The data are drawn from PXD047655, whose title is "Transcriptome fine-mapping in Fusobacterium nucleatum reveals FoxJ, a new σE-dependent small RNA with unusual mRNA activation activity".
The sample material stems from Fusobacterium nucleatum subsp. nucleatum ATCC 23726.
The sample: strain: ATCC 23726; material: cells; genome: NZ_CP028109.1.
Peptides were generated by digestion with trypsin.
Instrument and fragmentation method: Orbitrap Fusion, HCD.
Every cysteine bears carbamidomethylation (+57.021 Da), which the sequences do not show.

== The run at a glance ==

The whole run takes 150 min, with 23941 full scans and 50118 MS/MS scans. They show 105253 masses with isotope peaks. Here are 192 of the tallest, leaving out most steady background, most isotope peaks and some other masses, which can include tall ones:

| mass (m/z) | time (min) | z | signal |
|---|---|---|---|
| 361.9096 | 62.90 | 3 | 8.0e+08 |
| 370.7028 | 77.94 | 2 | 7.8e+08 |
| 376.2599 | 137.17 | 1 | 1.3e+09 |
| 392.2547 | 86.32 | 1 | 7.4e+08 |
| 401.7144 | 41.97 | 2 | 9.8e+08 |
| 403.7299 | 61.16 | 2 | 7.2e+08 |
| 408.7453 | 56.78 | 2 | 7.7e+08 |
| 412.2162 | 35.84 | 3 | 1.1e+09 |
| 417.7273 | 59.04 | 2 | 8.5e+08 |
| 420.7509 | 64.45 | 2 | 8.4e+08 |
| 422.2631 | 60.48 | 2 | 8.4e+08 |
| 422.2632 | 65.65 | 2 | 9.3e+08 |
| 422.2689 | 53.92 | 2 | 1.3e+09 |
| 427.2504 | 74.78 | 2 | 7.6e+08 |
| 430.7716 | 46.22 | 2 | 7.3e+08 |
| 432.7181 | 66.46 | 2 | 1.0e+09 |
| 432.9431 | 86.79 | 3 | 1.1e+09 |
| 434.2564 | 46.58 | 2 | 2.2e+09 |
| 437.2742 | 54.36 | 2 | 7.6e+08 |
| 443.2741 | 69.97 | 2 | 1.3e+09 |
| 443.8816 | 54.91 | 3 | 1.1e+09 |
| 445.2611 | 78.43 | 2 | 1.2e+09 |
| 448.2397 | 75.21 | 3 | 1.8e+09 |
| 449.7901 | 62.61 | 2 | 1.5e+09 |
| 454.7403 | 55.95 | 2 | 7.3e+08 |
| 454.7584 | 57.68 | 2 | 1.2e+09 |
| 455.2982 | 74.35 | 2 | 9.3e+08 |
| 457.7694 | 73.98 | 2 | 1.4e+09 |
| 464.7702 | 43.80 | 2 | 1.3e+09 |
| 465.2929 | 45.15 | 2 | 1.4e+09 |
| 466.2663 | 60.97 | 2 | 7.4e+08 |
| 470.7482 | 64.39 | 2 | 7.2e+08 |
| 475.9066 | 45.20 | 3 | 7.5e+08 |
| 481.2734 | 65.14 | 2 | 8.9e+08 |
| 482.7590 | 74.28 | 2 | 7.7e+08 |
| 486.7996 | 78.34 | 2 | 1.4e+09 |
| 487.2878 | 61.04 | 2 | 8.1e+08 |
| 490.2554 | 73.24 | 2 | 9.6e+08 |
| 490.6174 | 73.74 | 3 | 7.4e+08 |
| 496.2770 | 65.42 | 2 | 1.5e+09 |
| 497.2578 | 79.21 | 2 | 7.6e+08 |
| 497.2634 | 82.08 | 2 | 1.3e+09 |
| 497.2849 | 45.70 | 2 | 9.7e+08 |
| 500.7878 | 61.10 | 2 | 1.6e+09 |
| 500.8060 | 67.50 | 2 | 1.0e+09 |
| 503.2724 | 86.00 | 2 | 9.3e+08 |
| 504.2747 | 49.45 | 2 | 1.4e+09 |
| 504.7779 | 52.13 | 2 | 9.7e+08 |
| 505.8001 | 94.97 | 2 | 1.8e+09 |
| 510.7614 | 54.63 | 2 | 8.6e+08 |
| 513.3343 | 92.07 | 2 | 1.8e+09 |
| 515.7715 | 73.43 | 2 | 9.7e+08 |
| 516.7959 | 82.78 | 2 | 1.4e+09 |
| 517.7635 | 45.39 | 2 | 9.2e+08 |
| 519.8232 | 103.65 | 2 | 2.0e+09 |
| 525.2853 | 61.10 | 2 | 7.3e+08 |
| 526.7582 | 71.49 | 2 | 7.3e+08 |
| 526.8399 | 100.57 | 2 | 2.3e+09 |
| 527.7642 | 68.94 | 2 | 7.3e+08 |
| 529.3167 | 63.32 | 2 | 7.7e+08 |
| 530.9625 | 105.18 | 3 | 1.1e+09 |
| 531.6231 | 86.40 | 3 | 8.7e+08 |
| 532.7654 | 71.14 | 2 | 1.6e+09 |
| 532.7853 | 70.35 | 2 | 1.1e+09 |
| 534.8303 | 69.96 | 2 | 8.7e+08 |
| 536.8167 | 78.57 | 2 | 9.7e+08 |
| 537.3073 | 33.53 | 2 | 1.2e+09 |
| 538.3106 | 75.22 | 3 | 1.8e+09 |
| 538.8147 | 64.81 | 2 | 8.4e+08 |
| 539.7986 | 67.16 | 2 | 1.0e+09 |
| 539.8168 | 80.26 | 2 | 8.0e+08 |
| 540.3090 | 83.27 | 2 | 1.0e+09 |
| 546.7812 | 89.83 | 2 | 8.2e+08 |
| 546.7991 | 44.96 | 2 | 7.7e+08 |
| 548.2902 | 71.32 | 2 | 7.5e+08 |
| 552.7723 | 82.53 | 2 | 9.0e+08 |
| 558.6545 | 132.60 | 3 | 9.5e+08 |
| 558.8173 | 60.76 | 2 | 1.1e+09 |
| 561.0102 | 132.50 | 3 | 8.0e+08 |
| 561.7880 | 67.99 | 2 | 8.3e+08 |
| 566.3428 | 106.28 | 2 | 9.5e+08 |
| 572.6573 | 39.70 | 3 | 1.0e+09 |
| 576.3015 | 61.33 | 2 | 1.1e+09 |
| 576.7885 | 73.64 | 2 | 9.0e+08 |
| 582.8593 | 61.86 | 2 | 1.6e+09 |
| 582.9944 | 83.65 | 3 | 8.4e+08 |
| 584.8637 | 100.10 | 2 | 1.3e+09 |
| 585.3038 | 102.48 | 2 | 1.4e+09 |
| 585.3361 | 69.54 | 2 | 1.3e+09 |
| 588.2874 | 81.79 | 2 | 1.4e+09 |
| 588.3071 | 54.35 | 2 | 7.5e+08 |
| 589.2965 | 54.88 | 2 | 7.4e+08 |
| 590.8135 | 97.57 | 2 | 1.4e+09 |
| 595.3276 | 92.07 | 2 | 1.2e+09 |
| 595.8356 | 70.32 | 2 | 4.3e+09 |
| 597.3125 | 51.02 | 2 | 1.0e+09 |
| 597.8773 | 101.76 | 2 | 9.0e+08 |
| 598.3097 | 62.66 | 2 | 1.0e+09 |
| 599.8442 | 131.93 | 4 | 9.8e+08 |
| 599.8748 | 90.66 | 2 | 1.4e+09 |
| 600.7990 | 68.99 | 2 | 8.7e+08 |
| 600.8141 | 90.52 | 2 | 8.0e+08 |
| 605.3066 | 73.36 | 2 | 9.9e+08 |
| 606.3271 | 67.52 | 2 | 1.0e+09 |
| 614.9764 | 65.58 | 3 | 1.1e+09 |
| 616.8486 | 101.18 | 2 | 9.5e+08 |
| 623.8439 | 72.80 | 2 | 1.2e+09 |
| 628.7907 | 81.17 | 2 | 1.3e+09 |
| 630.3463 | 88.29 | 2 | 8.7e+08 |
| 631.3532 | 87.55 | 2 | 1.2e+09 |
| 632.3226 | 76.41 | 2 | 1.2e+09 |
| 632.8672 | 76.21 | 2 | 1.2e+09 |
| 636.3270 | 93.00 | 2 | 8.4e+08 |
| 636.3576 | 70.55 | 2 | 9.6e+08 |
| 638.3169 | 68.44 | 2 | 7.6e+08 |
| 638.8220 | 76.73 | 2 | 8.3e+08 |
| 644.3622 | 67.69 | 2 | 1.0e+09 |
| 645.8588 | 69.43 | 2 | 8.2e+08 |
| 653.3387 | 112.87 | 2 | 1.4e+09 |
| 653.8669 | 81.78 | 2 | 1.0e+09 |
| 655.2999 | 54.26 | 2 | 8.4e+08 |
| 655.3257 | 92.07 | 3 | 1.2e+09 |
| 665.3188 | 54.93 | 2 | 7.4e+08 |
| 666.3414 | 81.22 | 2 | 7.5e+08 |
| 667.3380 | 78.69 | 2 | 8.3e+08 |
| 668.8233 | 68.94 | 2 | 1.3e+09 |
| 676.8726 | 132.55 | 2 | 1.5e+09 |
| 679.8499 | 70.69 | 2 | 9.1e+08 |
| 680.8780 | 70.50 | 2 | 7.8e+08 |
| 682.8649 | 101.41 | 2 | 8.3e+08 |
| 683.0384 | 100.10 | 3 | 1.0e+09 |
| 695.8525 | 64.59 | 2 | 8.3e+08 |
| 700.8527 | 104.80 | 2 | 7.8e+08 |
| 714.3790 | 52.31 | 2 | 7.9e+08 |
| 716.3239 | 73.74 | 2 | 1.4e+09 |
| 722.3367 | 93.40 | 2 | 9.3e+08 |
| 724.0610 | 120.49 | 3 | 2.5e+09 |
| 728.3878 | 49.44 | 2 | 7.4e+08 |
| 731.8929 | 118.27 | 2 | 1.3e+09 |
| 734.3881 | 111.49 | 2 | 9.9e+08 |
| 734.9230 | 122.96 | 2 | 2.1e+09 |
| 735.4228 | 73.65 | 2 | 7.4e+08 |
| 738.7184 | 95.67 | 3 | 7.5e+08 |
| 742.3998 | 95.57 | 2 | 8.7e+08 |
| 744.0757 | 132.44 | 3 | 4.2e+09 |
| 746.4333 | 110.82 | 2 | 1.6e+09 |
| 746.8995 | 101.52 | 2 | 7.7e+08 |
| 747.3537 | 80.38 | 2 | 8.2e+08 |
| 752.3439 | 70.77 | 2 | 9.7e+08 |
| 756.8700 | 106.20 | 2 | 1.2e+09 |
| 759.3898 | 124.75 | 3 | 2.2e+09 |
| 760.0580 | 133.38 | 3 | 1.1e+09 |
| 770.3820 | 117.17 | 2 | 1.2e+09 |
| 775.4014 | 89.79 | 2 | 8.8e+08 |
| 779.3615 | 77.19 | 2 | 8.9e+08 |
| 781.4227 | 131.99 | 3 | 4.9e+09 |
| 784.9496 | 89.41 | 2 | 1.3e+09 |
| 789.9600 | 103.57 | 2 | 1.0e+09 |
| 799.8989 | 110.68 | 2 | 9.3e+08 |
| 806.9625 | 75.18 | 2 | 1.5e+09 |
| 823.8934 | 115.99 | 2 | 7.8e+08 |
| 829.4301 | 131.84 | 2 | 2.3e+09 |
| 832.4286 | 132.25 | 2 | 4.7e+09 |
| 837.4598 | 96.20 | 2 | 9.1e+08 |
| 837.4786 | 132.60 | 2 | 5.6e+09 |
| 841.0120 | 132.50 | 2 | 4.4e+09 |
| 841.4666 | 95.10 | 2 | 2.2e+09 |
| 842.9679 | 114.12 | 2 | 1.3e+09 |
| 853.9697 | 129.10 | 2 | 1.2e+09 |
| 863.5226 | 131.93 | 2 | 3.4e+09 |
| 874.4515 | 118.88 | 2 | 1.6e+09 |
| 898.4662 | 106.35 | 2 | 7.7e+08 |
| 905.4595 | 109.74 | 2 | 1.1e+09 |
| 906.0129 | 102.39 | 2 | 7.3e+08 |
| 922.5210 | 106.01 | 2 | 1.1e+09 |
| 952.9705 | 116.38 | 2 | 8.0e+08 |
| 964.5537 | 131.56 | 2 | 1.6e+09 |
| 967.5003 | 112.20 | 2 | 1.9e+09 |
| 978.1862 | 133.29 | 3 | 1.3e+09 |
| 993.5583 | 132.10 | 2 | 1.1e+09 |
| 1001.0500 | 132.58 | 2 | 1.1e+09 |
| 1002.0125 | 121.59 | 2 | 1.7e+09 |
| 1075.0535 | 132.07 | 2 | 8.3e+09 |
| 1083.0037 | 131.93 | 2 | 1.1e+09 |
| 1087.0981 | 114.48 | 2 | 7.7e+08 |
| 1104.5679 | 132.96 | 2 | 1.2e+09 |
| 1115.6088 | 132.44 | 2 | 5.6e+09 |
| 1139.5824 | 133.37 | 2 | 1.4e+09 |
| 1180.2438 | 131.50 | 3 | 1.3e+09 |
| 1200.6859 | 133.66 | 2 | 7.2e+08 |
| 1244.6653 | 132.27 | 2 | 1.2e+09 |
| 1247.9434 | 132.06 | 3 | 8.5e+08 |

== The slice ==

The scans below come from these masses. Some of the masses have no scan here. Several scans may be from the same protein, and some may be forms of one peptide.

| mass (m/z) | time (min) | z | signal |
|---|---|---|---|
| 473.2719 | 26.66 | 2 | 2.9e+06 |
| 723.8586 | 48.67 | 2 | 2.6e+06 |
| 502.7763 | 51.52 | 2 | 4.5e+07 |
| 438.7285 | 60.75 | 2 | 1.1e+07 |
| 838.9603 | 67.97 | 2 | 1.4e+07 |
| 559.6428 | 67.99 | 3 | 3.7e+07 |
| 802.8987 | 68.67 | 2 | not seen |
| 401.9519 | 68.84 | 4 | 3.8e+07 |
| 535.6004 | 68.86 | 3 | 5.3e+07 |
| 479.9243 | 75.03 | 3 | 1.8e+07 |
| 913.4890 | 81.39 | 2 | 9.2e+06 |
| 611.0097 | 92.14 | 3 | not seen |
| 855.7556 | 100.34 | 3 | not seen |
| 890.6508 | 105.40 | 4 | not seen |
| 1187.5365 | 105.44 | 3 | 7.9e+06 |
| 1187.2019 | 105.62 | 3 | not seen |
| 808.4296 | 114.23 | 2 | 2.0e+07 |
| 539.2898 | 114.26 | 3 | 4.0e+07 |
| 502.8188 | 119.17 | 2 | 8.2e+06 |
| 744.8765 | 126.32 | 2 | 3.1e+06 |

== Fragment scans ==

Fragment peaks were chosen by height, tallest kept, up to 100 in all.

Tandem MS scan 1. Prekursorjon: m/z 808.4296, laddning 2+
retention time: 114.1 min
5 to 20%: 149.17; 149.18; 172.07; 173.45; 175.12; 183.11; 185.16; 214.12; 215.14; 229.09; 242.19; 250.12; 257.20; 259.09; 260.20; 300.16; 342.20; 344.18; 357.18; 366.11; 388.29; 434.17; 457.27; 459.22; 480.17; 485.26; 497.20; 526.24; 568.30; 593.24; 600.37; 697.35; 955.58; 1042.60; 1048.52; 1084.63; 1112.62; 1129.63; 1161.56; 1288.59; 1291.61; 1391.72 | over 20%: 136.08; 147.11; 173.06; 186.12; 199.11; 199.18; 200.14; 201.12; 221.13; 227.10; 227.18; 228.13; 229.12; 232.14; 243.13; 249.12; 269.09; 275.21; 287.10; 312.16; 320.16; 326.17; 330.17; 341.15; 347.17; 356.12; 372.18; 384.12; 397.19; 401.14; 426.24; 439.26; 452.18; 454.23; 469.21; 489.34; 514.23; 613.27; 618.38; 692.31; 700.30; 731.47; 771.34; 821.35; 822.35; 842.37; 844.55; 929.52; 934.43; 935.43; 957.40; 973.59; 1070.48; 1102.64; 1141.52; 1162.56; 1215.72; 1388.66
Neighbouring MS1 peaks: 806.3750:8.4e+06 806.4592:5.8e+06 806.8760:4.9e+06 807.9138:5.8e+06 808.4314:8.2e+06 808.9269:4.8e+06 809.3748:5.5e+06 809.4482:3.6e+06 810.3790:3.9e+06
Sequences that fit:
- DGNNLEELIETLKK: 99%
Interpreted peaks: {"y9+": 1102.64, "y8+": 973.59, "y4+": 489.34, "b4+": 401.14, "y6+": 731.47, "b4-NH3+": 384.12, "y2+": 275.21, "y1+": 147.11, "y5+": 618.38, "y7+": 844.55, "b3+": 287.10, "b5+": 514.23, "internal LEE": 372.18, "y10+": 1215.72, "b3-H2O+": 269.09, "b2+": 173.06, "internal IET-H2O": 326.17, "b5-NH3+": 497.20, "y3+": 388.29, "internal LEEL": 485.26, "internal LIET": 457.27, "y5-H2O+": 600.37, "internal IET": 344.18, "y8-H2O+": 955.58, "y9-H2O+": 1084.63, "internal NLE": 357.18, "y2-H2O+": 257.20}

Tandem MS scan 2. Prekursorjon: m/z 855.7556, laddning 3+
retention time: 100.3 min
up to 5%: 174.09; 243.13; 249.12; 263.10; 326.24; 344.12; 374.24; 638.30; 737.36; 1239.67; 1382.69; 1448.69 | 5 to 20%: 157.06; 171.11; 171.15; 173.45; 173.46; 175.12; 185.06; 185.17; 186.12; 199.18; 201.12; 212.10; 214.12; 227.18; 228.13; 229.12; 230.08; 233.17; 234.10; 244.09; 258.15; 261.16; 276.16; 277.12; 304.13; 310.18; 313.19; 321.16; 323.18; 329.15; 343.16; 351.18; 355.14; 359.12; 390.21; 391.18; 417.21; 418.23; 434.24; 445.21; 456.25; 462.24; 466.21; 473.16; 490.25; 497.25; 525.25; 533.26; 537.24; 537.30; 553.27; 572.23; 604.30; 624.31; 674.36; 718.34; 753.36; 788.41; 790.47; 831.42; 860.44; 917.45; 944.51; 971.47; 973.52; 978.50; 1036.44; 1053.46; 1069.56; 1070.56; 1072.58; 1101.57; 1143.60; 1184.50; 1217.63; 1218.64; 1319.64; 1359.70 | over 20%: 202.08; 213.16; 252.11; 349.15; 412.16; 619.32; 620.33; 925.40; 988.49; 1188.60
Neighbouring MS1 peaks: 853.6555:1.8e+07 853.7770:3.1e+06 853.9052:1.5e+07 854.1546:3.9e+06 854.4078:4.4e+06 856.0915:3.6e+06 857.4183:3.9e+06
Sequences that fit:
- SNFIIVVNDNEMSIAENHGGLYK as its M+1 isotope: 95%
Interpreted peaks: {"b2+": 202.08, "b3+": 349.15, "y9+": 988.49, "internal HGG": 252.11, "y11+": 1188.60, "b4+": 462.24, "y12+": 1319.64, "y6+": 674.36, "y5+": 537.30, "y7+": 788.41, "y2+": 310.18, "y8+": 917.45, "y10+": 1101.57, "internal NDNE": 473.16, "b2-NH3+": 185.06, "internal GGL": 228.13, "a3+": 321.16, "a4+": 434.24, "y9-NH3+": 971.47, "internal VVN": 313.19, "internal DNE": 359.12, "b4-NH3+": 445.21, "internal VND": 329.15, "internal NDN": 344.12, "y13+": 1448.69, "internal IIV": 326.24, "a2+": 174.09, "internal FII": 374.24}

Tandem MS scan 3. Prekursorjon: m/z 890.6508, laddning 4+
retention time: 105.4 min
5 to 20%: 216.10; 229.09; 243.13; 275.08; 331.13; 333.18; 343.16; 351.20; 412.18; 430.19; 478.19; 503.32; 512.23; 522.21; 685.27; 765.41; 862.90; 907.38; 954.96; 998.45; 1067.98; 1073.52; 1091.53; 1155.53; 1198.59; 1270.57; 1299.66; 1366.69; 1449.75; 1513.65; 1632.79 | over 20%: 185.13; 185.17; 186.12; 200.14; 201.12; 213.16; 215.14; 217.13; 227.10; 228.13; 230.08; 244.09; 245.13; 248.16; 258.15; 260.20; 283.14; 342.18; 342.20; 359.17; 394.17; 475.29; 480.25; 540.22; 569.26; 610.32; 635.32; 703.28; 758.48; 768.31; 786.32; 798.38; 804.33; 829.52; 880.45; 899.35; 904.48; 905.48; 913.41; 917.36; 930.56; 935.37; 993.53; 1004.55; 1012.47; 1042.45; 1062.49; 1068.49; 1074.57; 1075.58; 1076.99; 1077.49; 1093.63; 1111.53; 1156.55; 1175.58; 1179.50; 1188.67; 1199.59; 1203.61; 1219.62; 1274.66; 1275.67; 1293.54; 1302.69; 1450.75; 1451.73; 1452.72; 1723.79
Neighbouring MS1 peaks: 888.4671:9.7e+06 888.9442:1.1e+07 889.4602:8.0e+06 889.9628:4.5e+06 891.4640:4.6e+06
Sequences that fit:
- ESWHYTMPFNIEN[Deamidated]GKPLNEDIEDYCNITK as its M+1 isotope: 90%
Interpreted peaks: {"b7+": 935.37, "b7-H2O+": 917.36, "internal PFN": 359.17, "b6+": 804.33, "y8+": 1042.45, "b6-H2O+": 786.32, "y7+": 913.41, "y6+": 798.38, "y2+": 248.16, "b5+": 703.28, "b4+": 540.22, "internal PLNED": 569.26, "y14+": 1723.79, "y5+": 635.32, "y18++ isotope": 1077.49, "y18-H2O++ isotope": 1068.49, "b10+": 1293.54, "y9+ isotope": 1156.55, "y17++": 1012.47, "y4+": 475.29, "y18++": 1076.99, "b9+": 1179.50, "y9+": 1155.53, "a7+": 907.38, "y18-H2O++": 1067.98, "internal EN[Deamidated]GK": 430.19, "y10+": 1270.57, "b4-H2O+": 522.21, "b5-H2O+": 685.27, "y12+": 1513.65, "a4+": 512.23, "y16++": 954.96}

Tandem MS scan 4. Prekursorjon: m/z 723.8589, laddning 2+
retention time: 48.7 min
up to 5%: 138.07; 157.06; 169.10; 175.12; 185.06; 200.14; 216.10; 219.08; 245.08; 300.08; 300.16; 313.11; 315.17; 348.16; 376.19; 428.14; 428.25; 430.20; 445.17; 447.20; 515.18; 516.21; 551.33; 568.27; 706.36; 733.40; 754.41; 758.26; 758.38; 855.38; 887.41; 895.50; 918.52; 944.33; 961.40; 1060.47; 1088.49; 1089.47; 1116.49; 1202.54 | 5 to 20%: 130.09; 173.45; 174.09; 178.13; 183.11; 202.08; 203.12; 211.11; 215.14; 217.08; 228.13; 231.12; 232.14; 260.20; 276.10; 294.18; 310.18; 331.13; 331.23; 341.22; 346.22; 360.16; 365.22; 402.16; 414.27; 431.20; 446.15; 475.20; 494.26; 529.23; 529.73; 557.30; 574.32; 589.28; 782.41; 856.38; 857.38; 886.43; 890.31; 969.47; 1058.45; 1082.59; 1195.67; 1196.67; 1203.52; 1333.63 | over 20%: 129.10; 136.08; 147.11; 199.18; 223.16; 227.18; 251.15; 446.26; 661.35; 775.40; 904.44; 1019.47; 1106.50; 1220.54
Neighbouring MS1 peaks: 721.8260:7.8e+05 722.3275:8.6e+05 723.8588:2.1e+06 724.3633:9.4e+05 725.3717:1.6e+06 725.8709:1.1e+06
Sequences that fit:
- ILNSDENSQDALK: 99%
Interpreted peaks: {"a2+": 199.18, "y11+": 1220.54, "b2+": 227.18, "y10+": 1106.50, "y1+": 147.11, "y7+": 775.40, "y8+": 904.44, "y6+": 661.35, "y1-H2O+": 129.10, "y9+": 1019.47, "y4+": 446.26, "y3+": 331.23, "y11-NH3+": 1203.52, "internal NS": 202.08, "y1-NH3+": 130.09, "internal LN": 228.13, "y2+": 260.20, "y12+": 1333.63, "y8-H2O+": 886.43, "b3+": 341.22, "internal NSDE": 446.15, "internal NS-CO": 174.09, "internal ENS": 331.13, "y5+": 574.32, "y5-NH3+": 557.30, "internal DE-CO": 217.08, "internal SQDA": 402.16, "y10-H2O+": 1088.49, "internal DAL": 300.16, "y7-NH3+": 758.38, "b10+": 1116.49, "y11-H2O+": 1202.54, "internal DE": 245.08, "internal NSQD": 445.17, "internal SQ": 216.10, "y8-NH3+": 887.41, "internal LNSD": 430.20, "internal LN-CO": 200.14, "y10-NH3+": 1089.47, "internal LNS": 315.17, "internal ENS-H2O": 313.11, "b4+": 428.25}
Likely co-fragmented peptide: HIITSTIEHPAVK/2 at m/z 723.41, with b2+ 251.15, y4+ 414.27, y5+ 551.33, b8+ 895.50, y10+ 1082.59, y11+ 1195.67

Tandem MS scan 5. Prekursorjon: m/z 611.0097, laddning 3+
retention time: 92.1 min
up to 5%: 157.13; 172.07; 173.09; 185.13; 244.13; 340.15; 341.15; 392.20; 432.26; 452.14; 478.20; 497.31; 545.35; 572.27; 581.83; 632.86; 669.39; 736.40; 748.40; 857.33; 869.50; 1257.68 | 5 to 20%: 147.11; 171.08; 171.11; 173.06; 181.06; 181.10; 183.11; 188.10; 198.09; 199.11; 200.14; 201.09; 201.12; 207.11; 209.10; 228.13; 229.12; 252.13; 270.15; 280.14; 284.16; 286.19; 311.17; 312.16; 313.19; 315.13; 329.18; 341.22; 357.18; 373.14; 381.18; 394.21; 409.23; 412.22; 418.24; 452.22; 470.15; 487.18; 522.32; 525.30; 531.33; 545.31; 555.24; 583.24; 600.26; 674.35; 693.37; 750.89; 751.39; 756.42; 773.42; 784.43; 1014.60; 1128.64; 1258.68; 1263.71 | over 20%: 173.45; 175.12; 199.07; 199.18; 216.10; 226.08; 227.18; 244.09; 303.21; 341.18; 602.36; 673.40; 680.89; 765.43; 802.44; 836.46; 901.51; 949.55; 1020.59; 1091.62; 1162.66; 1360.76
Sequences that fit:
- LNIEEM[Oxidation]KVLAQEIRK as its M+1 isotope: 40%
- TSISEISRIGRATQGVR: 5%
Interpreted peaks for the first candidate: {"y2+": 303.21, "y5+": 673.40, "y11+": 1360.76, "y11++": 680.89, "a2+": 200.14, "b3+": 341.22, "b2+": 228.13, "y1+": 147.11, "y2-NH3+": 286.19, "y4+": 545.35, "y12-H2O++": 736.40}

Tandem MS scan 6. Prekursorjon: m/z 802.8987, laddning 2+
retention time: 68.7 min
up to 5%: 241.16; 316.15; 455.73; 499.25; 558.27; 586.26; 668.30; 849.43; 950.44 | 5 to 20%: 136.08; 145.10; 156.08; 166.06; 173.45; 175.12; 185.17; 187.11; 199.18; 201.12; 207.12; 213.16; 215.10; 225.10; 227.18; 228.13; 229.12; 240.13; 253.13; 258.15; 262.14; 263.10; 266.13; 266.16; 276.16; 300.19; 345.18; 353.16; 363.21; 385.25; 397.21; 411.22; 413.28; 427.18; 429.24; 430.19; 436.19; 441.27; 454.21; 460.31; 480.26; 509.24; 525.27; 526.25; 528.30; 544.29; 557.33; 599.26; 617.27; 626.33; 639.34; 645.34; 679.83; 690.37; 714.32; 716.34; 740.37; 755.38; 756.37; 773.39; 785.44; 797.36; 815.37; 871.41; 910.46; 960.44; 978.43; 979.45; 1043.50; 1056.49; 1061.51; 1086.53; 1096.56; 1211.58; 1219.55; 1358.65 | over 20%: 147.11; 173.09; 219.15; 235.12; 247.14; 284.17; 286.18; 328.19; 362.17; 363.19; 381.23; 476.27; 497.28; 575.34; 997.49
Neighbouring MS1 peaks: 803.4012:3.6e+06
Sequences that fit:
- FVFDVSHQTYPHK: 99%
Interpreted peaks: {"a2+": 219.15, "y3+": 381.23, "b2+": 247.14, "y1+": 147.11, "y2+": 284.17, "y8+": 997.49, "internal VFD": 362.17, "b4+": 509.24, "y2-H2O+": 266.16, "y7+": 910.46, "Imm-Y": 136.08, "y3-H2O+": 363.21, "y11+": 1358.65, "y5+": 645.34, "y6-NH3+": 756.37, "y6+": 773.39, "y10+": 1211.58, "y4+": 544.29, "b9+": 1061.51, "y9+": 1096.56, "internal SHQT": 454.21, "internal SHQ": 353.16, "b9-H2O+": 1043.50, "y6-H2O+": 755.38, "y11++": 679.83, "y8++": 499.25, "y7++": 455.73}

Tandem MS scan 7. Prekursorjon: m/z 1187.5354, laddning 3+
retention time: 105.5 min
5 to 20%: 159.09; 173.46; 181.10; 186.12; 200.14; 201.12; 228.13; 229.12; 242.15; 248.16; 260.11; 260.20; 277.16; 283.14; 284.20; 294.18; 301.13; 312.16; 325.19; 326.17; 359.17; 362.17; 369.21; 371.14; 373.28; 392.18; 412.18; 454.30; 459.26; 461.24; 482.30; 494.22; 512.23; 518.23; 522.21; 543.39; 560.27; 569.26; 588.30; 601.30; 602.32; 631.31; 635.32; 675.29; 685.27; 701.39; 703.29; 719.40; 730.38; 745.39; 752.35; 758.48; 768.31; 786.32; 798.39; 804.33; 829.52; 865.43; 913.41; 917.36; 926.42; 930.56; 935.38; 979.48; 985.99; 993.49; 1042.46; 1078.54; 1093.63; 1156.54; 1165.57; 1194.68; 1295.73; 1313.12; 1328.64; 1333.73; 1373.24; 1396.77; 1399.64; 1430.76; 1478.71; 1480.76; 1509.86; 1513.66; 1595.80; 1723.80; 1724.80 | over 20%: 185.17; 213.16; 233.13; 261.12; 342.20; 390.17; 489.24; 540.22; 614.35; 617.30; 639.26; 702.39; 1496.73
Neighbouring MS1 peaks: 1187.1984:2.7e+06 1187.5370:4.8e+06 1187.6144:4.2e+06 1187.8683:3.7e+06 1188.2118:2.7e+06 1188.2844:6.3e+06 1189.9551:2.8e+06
Sequences that fit:
- ESWHYTMPFNIEN[Deamidated]GKPLNEDIEDYCNITK as its M+2 isotope: 70%
- ESWHYTMPFN[Deamidated]IENGKPLNEDIEDYCNITK as its M+2 isotope: 15%
Interpreted peaks for the first candidate: {"b4+": 540.22, "b7-H2O+": 917.36, "y6+": 798.39, "y14+ isotope": 1724.80, "b6-H2O+": 786.32, "b7+": 935.38, "y2+": 248.16, "b6+": 804.33, "b5+": 703.29, "Imm-W": 159.09, "a4+": 512.23, "b4-H2O+": 522.21, "y14+": 1723.80, "a5+": 675.29, "y5+": 635.32, "y7+": 913.41, "y12+": 1513.66, "y8+": 1042.46, "b5-H2O+": 685.27}

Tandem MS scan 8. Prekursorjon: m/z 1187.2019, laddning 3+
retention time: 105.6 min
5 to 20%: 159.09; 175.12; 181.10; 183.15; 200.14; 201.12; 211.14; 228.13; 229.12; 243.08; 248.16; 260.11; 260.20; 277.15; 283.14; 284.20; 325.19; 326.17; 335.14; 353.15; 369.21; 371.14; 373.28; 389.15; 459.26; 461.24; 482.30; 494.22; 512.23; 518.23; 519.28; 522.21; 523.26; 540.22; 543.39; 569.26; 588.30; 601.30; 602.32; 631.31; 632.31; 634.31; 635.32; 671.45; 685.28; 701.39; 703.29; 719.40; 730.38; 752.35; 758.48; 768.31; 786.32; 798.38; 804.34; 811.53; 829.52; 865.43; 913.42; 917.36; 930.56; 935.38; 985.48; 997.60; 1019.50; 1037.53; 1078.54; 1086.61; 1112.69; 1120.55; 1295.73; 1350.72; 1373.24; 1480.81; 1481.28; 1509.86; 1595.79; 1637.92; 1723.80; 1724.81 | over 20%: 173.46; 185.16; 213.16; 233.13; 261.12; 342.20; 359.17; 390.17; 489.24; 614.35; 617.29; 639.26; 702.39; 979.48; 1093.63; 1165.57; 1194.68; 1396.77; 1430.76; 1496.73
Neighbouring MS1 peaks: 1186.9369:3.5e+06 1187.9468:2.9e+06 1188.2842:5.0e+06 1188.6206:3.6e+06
Sequences that fit:
- ESWHYTMPFNIEN[Deamidated]GKPLNEDIEDYCNITK as its M+1 isotope: 70%
- ESWHYTMPFN[Deamidated]IENGKPLNEDIEDYCNITK as its M+1 isotope: 15%
Interpreted peaks for the first candidate: {"b4+": 540.22, "b6+": 804.34, "Imm-W": 159.09, "y2+": 248.16, "y6+": 798.38, "y14+ isotope": 1724.81, "a4+": 512.23, "b5+": 703.29, "b6-H2O+": 786.32, "b7+": 935.38, "y14+": 1723.80, "b7-H2O+": 917.36, "y5+": 635.32, "b4-H2O+": 522.21, "y7+": 913.42, "b5-H2O+": 685.28}

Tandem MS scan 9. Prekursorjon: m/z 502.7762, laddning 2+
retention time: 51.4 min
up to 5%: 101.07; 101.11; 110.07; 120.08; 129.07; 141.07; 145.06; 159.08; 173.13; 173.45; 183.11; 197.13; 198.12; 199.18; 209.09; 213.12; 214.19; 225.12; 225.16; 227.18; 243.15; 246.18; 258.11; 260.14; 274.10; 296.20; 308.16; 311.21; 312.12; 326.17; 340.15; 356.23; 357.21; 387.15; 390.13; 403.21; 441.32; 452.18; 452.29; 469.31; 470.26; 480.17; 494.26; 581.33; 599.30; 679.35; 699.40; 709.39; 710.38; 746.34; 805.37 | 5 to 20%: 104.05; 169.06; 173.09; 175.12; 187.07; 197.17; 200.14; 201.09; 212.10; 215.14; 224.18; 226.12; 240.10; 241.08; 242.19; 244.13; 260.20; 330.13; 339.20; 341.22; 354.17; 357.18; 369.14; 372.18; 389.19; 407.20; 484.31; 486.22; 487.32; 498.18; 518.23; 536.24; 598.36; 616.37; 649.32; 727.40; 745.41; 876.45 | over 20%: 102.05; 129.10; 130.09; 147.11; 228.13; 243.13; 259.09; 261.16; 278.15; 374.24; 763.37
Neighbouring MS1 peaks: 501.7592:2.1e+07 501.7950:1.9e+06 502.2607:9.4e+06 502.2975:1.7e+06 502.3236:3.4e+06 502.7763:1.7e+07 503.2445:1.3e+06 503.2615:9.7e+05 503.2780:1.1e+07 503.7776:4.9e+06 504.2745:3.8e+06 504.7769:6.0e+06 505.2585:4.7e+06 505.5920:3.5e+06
Sequences that fit:
- KLNIEEMK: 99%
Interpreted peaks: {"y1-H2O+": 129.10, "y1+": 147.11, "y2+": 278.15, "y1-NH3+": 130.09, "y6+": 763.37, "Imm-E": 102.05, "y7+": 876.45, "b6+": 727.40, "y3-H2O+": 389.19, "y4+": 536.24, "internal NIEE": 486.22, "internal IEE": 372.18, "b3-NH3+": 339.20, "Imm-M": 104.05, "y3+": 407.20, "internal NIE": 357.18, "y5+": 649.32, "b5+": 598.36, "y4-H2O+": 518.23, "b2+": 242.19, "internal LNI": 341.22, "internal IEE-H2O": 354.17, "b2-H2O+": 224.18, "a1+": 101.11, "y6-NH3+": 746.34, "b5-NH3+": 581.33, "b4+": 469.31, "b6-H2O+": 709.39, "b6-NH3+": 710.38, "b2-NH3+": 225.16, "p-NH3++": 494.26, "a4+": 441.32, "y2-H2O+": 260.14, "b4-NH3+": 452.29, "a2+": 214.19, "a6+": 699.40, "internal EEM": 390.13, "internal LNIE": 470.26, "b3+": 356.23}
Likely co-fragmented peptide: EGAEEILNK/2 at m/z 501.76, with b2+ 187.07, b3+ 258.11, y2+ 261.16, y3+ 374.24, b4+ 387.15, y4+ 487.32, y5+ 616.37, y6+ 745.41

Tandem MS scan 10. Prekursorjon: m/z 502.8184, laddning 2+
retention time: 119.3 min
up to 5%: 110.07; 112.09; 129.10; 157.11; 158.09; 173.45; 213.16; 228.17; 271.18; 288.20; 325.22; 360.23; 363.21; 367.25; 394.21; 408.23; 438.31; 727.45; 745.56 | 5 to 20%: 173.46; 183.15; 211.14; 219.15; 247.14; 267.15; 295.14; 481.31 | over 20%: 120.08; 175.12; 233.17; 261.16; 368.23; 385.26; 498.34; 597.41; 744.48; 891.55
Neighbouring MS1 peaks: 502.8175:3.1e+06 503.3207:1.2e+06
Sequences that fit:
- IFFVLPLR: 99%
Interpreted peaks: {"y6+": 744.48, "Imm-F": 120.08, "a2+": 233.17, "y5+": 597.41, "y4+": 498.34, "y3-NH3+": 368.23, "y3+": 385.26, "b2+": 261.16, "y7+": 891.55, "y1+": 175.12, "internal FV-CO": 219.15, "internal FF-CO": 267.15, "internal FV": 247.14, "internal LP": 211.14, "internal LP-CO": 183.15, "internal FF": 295.14, "y4-NH3+": 481.31, "b3+": 408.23, "y2-NH3+": 271.18, "internal FFV": 394.21, "y1-NH3+": 158.09, "internal FVL": 360.23, "y2+": 288.20, "y6-NH3+": 727.45, "y3-H2O+": 367.25, "y1-H2O+": 157.11, "internal VL": 213.16, "Imm-R-NH3": 112.09}

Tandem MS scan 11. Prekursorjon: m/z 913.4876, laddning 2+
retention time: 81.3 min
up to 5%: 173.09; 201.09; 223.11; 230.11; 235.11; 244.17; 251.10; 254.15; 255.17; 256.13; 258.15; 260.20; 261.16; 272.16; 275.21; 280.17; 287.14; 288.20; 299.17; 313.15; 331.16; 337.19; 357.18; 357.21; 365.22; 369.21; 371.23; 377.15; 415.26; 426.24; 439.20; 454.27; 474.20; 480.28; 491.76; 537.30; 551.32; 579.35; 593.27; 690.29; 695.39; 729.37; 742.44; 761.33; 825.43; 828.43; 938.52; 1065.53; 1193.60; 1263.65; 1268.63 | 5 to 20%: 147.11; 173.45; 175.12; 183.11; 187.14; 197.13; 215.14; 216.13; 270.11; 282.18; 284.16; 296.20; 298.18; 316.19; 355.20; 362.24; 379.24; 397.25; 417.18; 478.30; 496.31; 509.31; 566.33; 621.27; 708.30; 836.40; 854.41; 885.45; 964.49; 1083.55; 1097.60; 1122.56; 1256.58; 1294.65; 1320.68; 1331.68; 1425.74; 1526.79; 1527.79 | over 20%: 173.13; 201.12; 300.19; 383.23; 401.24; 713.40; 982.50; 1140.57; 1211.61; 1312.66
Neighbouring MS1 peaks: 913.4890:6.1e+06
Sequences that fit:
- TVVTITAGTPGDFGFSKK: 99%
Interpreted peaks: {"b2+": 201.12, "y9+": 982.50, "a2+": 173.13, "b4-H2O+": 383.23, "y6+": 713.40, "y13+": 1312.66, "y11+": 1140.57, "y12+": 1211.61, "b3+": 300.19, "b4+": 401.24, "y5+": 566.33, "internal PGD": 270.11, "internal TI-CO": 187.14, "internal TIT-H2O": 298.18, "y3+": 362.24, "internal TI": 215.14, "y10+": 1083.55, "internal SK": 216.13, "y11-H2O+": 1122.56, "b5-H2O+": 496.31, "b3-H2O+": 282.18, "b2-H2O+": 183.11, "y14+": 1425.74, "internal PGDFGF": 621.27, "y13-H2O+": 1294.65, "y4+": 509.31, "y15+ isotope": 1527.79, "internal TIT": 316.19, "y1+": 147.11, "y15+": 1526.79, "y9-H2O+": 964.49, "internal PGDF": 417.18, "y8+": 885.45, "internal TI-H2O": 197.13, "y12-H2O+": 1193.60, "internal GDFG": 377.15, "internal PGDFG": 474.20, "y7+": 828.43, "internal GTPG": 313.15, "y2+": 275.21, "internal FS": 235.11, "internal TAGT": 331.16, "internal TA": 173.09, "internal VTIT": 415.26, "internal TAG": 230.11, "y9++": 491.76, "y10-H2O+": 1065.53, "internal GTP": 256.13, "y6-H2O+": 695.39, "internal FGFS": 439.20}

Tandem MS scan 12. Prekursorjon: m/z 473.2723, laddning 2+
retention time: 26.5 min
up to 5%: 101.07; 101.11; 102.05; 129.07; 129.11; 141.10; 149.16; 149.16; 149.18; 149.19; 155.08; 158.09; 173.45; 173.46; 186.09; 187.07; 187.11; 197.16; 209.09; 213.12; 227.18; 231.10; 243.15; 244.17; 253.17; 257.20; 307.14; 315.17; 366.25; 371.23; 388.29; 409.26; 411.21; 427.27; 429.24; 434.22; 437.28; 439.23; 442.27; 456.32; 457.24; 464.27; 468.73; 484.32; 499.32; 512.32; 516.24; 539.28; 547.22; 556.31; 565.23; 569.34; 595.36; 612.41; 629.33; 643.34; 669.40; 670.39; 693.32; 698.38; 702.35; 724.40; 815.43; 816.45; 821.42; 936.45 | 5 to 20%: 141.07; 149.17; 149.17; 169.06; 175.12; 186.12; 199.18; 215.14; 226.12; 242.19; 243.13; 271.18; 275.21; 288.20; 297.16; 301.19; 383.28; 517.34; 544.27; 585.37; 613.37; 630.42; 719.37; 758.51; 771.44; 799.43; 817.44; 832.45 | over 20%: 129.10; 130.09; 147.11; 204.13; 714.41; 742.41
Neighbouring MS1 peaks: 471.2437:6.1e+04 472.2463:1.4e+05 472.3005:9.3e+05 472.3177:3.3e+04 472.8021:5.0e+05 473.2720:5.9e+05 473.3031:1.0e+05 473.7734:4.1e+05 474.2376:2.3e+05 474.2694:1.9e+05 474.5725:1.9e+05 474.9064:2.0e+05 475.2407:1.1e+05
Sequences that fit:
- LLRETEGK: 99%
Interpreted peaks: {"y1-H2O+": 129.10, "y1-NH3+": 130.09, "y2+": 204.13, "y1+": 147.11, "b6+": 742.41, "a6+": 714.41, "a2+": 199.18, "b7+": 799.43, "y2-H2O+": 186.12, "a7+": 771.44, "b5+": 613.37, "y7+": 832.45, "b3+": 383.28, "a5+": 585.37, "y6+": 719.37, "y3-H2O+": 315.17, "b2+": 227.18, "Imm-E": 102.05, "y2-NH3+": 187.11, "b4+": 512.32, "y6-NH3+": 702.35, "b6-H2O+": 724.40, "Imm-K": 101.11, "b3-NH3+": 366.25, "p-H2O++": 464.27, "b5-H2O+": 595.36, "internal RETE": 516.24, "y7-NH3+": 815.43, "y4+": 434.22}
Likely co-fragmented peptide: ANKIEIKK/2 at m/z 472.30, with b2+ 186.09, y2+ 275.21, y3+ 388.29, b4+ 427.27, y4+ 517.34, b5+ 556.31, y5+ 630.42, b6+ 669.40, y6+ 758.51

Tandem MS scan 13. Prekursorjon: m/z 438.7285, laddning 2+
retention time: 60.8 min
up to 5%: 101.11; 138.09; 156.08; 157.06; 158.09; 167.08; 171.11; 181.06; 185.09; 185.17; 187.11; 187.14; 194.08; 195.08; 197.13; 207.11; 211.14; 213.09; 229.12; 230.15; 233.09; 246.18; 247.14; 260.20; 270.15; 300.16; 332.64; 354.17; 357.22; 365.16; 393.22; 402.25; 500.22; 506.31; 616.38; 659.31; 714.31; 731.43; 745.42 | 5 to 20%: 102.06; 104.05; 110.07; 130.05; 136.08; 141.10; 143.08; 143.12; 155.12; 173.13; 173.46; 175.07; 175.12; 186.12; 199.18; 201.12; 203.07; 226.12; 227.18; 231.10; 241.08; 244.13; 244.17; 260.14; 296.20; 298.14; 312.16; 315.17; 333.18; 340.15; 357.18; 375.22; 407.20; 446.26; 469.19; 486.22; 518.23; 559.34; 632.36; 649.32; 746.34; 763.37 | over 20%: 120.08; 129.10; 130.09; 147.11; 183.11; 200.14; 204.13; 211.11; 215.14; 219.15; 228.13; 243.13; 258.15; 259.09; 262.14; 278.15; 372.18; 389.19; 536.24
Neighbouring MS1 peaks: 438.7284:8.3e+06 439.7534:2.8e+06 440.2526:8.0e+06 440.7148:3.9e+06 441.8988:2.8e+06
Relative to scan 9, the neutral mass is about 128.10 Da lighter. Recurring here: that scan's y1+, y2+, y3+, y4+, y5+ and y6+. Shifted by that mass: that scan's b3+ to 228.13 (b2+ here).
Sequences that fit:
- LNIEEMK: 99%
Interpreted peaks: {"y1-H2O+": 129.10, "y1+": 147.11, "y2+": 278.15, "b2+": 228.13, "y3-H2O+": 389.19, "y1-NH3+": 130.09, "a2+": 200.14, "y4+": 536.24, "b2-NH3+": 211.11, "internal IEE": 372.18, "y4-H2O+": 518.23, "y5+": 649.32, "y6-NH3+": 746.34, "y3+": 407.20, "y6+": 763.37, "internal NIE": 357.18, "Imm-M": 104.05, "Imm-E": 102.06, "internal NIEE": 486.22, "y2-H2O+": 260.14, "Imm-K": 101.11, "internal IEE-H2O": 354.17}

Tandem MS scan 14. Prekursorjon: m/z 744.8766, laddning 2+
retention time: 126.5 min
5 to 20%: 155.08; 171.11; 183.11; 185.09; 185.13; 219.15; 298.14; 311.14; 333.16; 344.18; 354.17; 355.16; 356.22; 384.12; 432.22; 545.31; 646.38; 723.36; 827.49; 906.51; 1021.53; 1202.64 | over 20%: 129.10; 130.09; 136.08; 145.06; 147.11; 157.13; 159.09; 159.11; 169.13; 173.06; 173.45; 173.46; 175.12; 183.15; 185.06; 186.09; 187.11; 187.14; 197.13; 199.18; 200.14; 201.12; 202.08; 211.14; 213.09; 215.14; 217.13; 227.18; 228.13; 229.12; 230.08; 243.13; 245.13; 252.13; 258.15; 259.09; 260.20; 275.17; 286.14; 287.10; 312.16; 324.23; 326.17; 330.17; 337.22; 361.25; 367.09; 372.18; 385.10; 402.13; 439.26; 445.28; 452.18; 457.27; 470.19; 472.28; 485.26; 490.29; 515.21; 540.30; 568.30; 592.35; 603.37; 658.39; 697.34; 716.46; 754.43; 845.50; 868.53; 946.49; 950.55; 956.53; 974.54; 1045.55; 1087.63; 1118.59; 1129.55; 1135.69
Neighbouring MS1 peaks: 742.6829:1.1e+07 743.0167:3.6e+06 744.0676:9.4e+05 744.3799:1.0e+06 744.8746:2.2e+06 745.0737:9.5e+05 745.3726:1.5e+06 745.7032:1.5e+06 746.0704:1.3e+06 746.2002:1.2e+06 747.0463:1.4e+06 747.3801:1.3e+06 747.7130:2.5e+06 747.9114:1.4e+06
Compared with scan 1, the neutral mass is about 127.11 Da lighter. The peaks in common include scan 1's b2+, b3+ and y1+.
Sequences that fit:
- DGNN[Deamidated]LEELIETLK: 98%
Interpreted peaks: {"y1+": 147.11, "y1-H2O+": 129.10, "y4+": 490.29, "y8+": 974.54, "y7+": 845.50, "y3+": 361.25, "internal LEE": 372.18, "y5+": 603.37, "y9+": 1087.63, "b4+": 402.13, "y6+": 716.46, "y1-NH3+": 130.09, "y2+": 260.20, "internal LEEL": 485.26, "internal IET-H2O": 326.17, "y8-H2O+": 956.53, "y4-H2O+": 472.28, "b2+": 173.06, "b4-NH3+": 385.10, "internal LIET": 457.27, "b5+": 515.21, "a2+": 145.06, "b3+": 287.10, "b4-H2O+": 384.12, "internal LEE-H2O": 354.17, "internal IET": 344.18, "y7-H2O+": 827.49, "internal ELI": 356.22, "y10+": 1202.64}

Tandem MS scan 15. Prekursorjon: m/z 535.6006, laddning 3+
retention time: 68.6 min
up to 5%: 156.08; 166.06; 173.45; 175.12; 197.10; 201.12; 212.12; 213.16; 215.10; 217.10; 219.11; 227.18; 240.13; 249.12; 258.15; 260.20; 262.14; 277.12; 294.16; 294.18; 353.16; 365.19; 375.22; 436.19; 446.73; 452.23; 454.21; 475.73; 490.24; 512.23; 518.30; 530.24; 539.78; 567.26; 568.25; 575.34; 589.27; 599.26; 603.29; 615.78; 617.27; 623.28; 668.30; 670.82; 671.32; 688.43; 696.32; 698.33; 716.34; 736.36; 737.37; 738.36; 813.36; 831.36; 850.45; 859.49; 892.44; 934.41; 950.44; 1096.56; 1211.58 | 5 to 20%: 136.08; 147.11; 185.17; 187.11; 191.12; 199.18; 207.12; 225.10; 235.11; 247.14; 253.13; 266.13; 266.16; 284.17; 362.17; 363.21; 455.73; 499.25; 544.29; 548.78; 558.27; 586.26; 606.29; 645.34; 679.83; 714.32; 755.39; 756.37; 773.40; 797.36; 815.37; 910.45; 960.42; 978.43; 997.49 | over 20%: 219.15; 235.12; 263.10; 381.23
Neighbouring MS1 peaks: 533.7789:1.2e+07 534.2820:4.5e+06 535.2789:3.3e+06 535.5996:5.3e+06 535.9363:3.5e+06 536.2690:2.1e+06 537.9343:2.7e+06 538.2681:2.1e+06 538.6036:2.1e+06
The same neutral mass as scan 6, in a different charge state and at about the same time. The peaks in common include that scan's y6+, y7+, y7++, y8+, y8++, y9+, y10+ and y11++.
Sequences that fit:
- FVFDVSHQTYPHK: 99%
Interpreted peaks: {"a2+": 219.15, "y3+": 381.23, "internal PH": 235.12, "internal FD": 263.10, "y2+": 284.17, "y1+": 147.11, "b2+": 247.14, "y8+": 997.49, "internal SH": 225.10, "y3-H2O+": 363.21, "y11++": 679.83, "y2-H2O+": 266.16, "y6-NH3+": 756.37, "y5+": 645.34, "y7++": 455.73, "Imm-Y": 136.08, "y6+": 773.40, "internal FD-CO": 235.11, "internal PH-CO": 207.12, "internal VFD": 362.17, "y8++": 499.25, "y7+": 910.45, "internal VS": 187.11, "y6-H2O+": 755.39, "y10++": 606.29, "y3++": 191.12, "y4+": 544.29, "internal HQ": 266.13, "y9++": 548.78, "internal SHQ": 353.16, "internal SHQT": 454.21, "y7-H2O++": 446.73, "y8-H2O++": 490.24, "internal HQTY": 530.24, "y9+": 1096.56, "internal SH-CO": 197.10, "y11-H2O++ isotope": 671.32, "y10+": 1211.58, "y11-H2O++": 670.82, "y9-H2O++": 539.78, "y7-H2O+": 892.44, "internal VSHQ": 452.23, "internal DV": 215.10}

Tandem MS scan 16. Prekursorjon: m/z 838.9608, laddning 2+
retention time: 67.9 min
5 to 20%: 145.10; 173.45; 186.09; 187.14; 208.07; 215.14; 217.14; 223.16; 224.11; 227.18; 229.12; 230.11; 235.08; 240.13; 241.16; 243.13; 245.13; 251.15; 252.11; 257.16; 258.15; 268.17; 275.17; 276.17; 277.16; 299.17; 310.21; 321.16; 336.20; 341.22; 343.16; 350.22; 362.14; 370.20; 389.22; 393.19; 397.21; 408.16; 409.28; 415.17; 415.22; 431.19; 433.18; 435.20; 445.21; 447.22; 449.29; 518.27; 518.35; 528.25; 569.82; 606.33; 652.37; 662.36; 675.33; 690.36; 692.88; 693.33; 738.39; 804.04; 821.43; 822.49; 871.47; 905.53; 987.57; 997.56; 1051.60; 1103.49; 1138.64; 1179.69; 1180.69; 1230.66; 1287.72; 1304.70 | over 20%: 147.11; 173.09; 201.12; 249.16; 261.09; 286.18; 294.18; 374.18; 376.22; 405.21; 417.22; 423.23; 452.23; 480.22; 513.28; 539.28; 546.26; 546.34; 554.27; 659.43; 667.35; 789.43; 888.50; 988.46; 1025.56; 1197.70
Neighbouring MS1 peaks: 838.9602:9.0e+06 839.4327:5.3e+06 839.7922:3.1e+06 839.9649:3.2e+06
Sequences that fit:
- DINHPIVVHIYTQK: 99%
Interpreted peaks: {"b8+": 888.50, "y10+": 1197.70, "a4+": 452.23, "b7+": 789.43, "internal PIVVH": 546.34, "b4+": 480.22, "b9++": 513.28, "internal PIVVHI": 659.43, "y1+": 147.11, "y3+": 376.22, "y4+": 539.28, "a2+": 201.12, "b9+": 1025.56, "y2-NH3+": 258.15, "y5+": 652.37, "internal PIV": 310.21, "b2+": 229.12, "b6+": 690.36, "internal PIVV": 409.28, "y2+": 275.17, "b10++": 569.82, "y2-H2O+": 257.16, "b3+": 343.16, "internal VHI": 350.22, "internal IVVH": 449.29, "y8+": 987.57, "b8-NH3+": 871.47, "b12-H2O++": 692.88, "b10+": 1138.64, "y10-H2O+ isotope": 1180.69, "a9+": 997.56, "y10-H2O+": 1179.69, "a6+": 662.36, "internal VVH": 336.20}

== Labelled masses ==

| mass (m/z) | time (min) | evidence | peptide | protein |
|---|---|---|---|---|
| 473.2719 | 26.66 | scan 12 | LLRETEGK | dxs |
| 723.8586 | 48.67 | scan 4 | ILNSDENSQDALK | cas3 |
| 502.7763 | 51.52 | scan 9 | KLNIEEMK | dxs |
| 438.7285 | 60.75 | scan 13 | LNIEEMK | dxs |
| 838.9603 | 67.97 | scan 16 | DINHPIVVHIYTQK | dxs |
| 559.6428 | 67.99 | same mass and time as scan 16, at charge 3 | DINHPIVVHIYTQK | dxs |
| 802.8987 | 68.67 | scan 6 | FVFDVSHQTYPHK | dxs |
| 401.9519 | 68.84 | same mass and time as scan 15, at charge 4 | FVFDVSHQTYPHK | dxs |
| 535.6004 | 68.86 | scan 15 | FVFDVSHQTYPHK | dxs |
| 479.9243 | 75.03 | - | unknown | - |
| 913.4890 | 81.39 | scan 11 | TVVTITAGTPGDFGFSKK | dxs |
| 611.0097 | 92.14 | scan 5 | LNIEEM[Oxidation]KVLAQEIRK as its M+1 isotope (only a guess) | a variant or close relative of dxs, if the peptide is right |
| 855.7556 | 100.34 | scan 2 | SNFIIVVNDNEMSIAENHGGLYK as its M+1 isotope | dxs |
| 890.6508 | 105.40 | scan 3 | ESWHYTMPFNIEN[Deamidated]GKPLNEDIEDYCNITK as its M+1 isotope | dxs |
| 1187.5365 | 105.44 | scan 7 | ESWHYTMPFNIEN[Deamidated]GKPLNEDIEDYCNITK as its M+2 isotope (uncertain) | dxs |
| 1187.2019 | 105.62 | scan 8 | ESWHYTMPFNIEN[Deamidated]GKPLNEDIEDYCNITK as its M+1 isotope (uncertain) | dxs |
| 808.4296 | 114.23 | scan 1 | DGNNLEELIETLKK | dxs |
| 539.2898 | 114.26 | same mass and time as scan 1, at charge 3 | DGNNLEELIETLKK | dxs |
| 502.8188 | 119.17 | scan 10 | IFFVLPLR | cas3 |
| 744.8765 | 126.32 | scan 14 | DGNN[Deamidated]LEELIETLK | dxs |

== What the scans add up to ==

- Scans 1, 2, 3, 6, 7, 8, 9, 11, 12, 13, 14, 15 and 16: 10 peptides of 1-deoxy-D-xylulose-5-phosphate synthase (dxs, D5RBB8). These scans cover residues 14-21, 66-78, 165-187, 191-198, 216-229, 232-245, 257-285 and 297-314 of its 583 residues. Scan 5 may belong here too.
- Scans 4 and 10: 2 peptides of CRISPR-associated helicase Cas3 (cas3, D5RD27). These scans cover residues 259-266 and 686-698 of its 812 residues.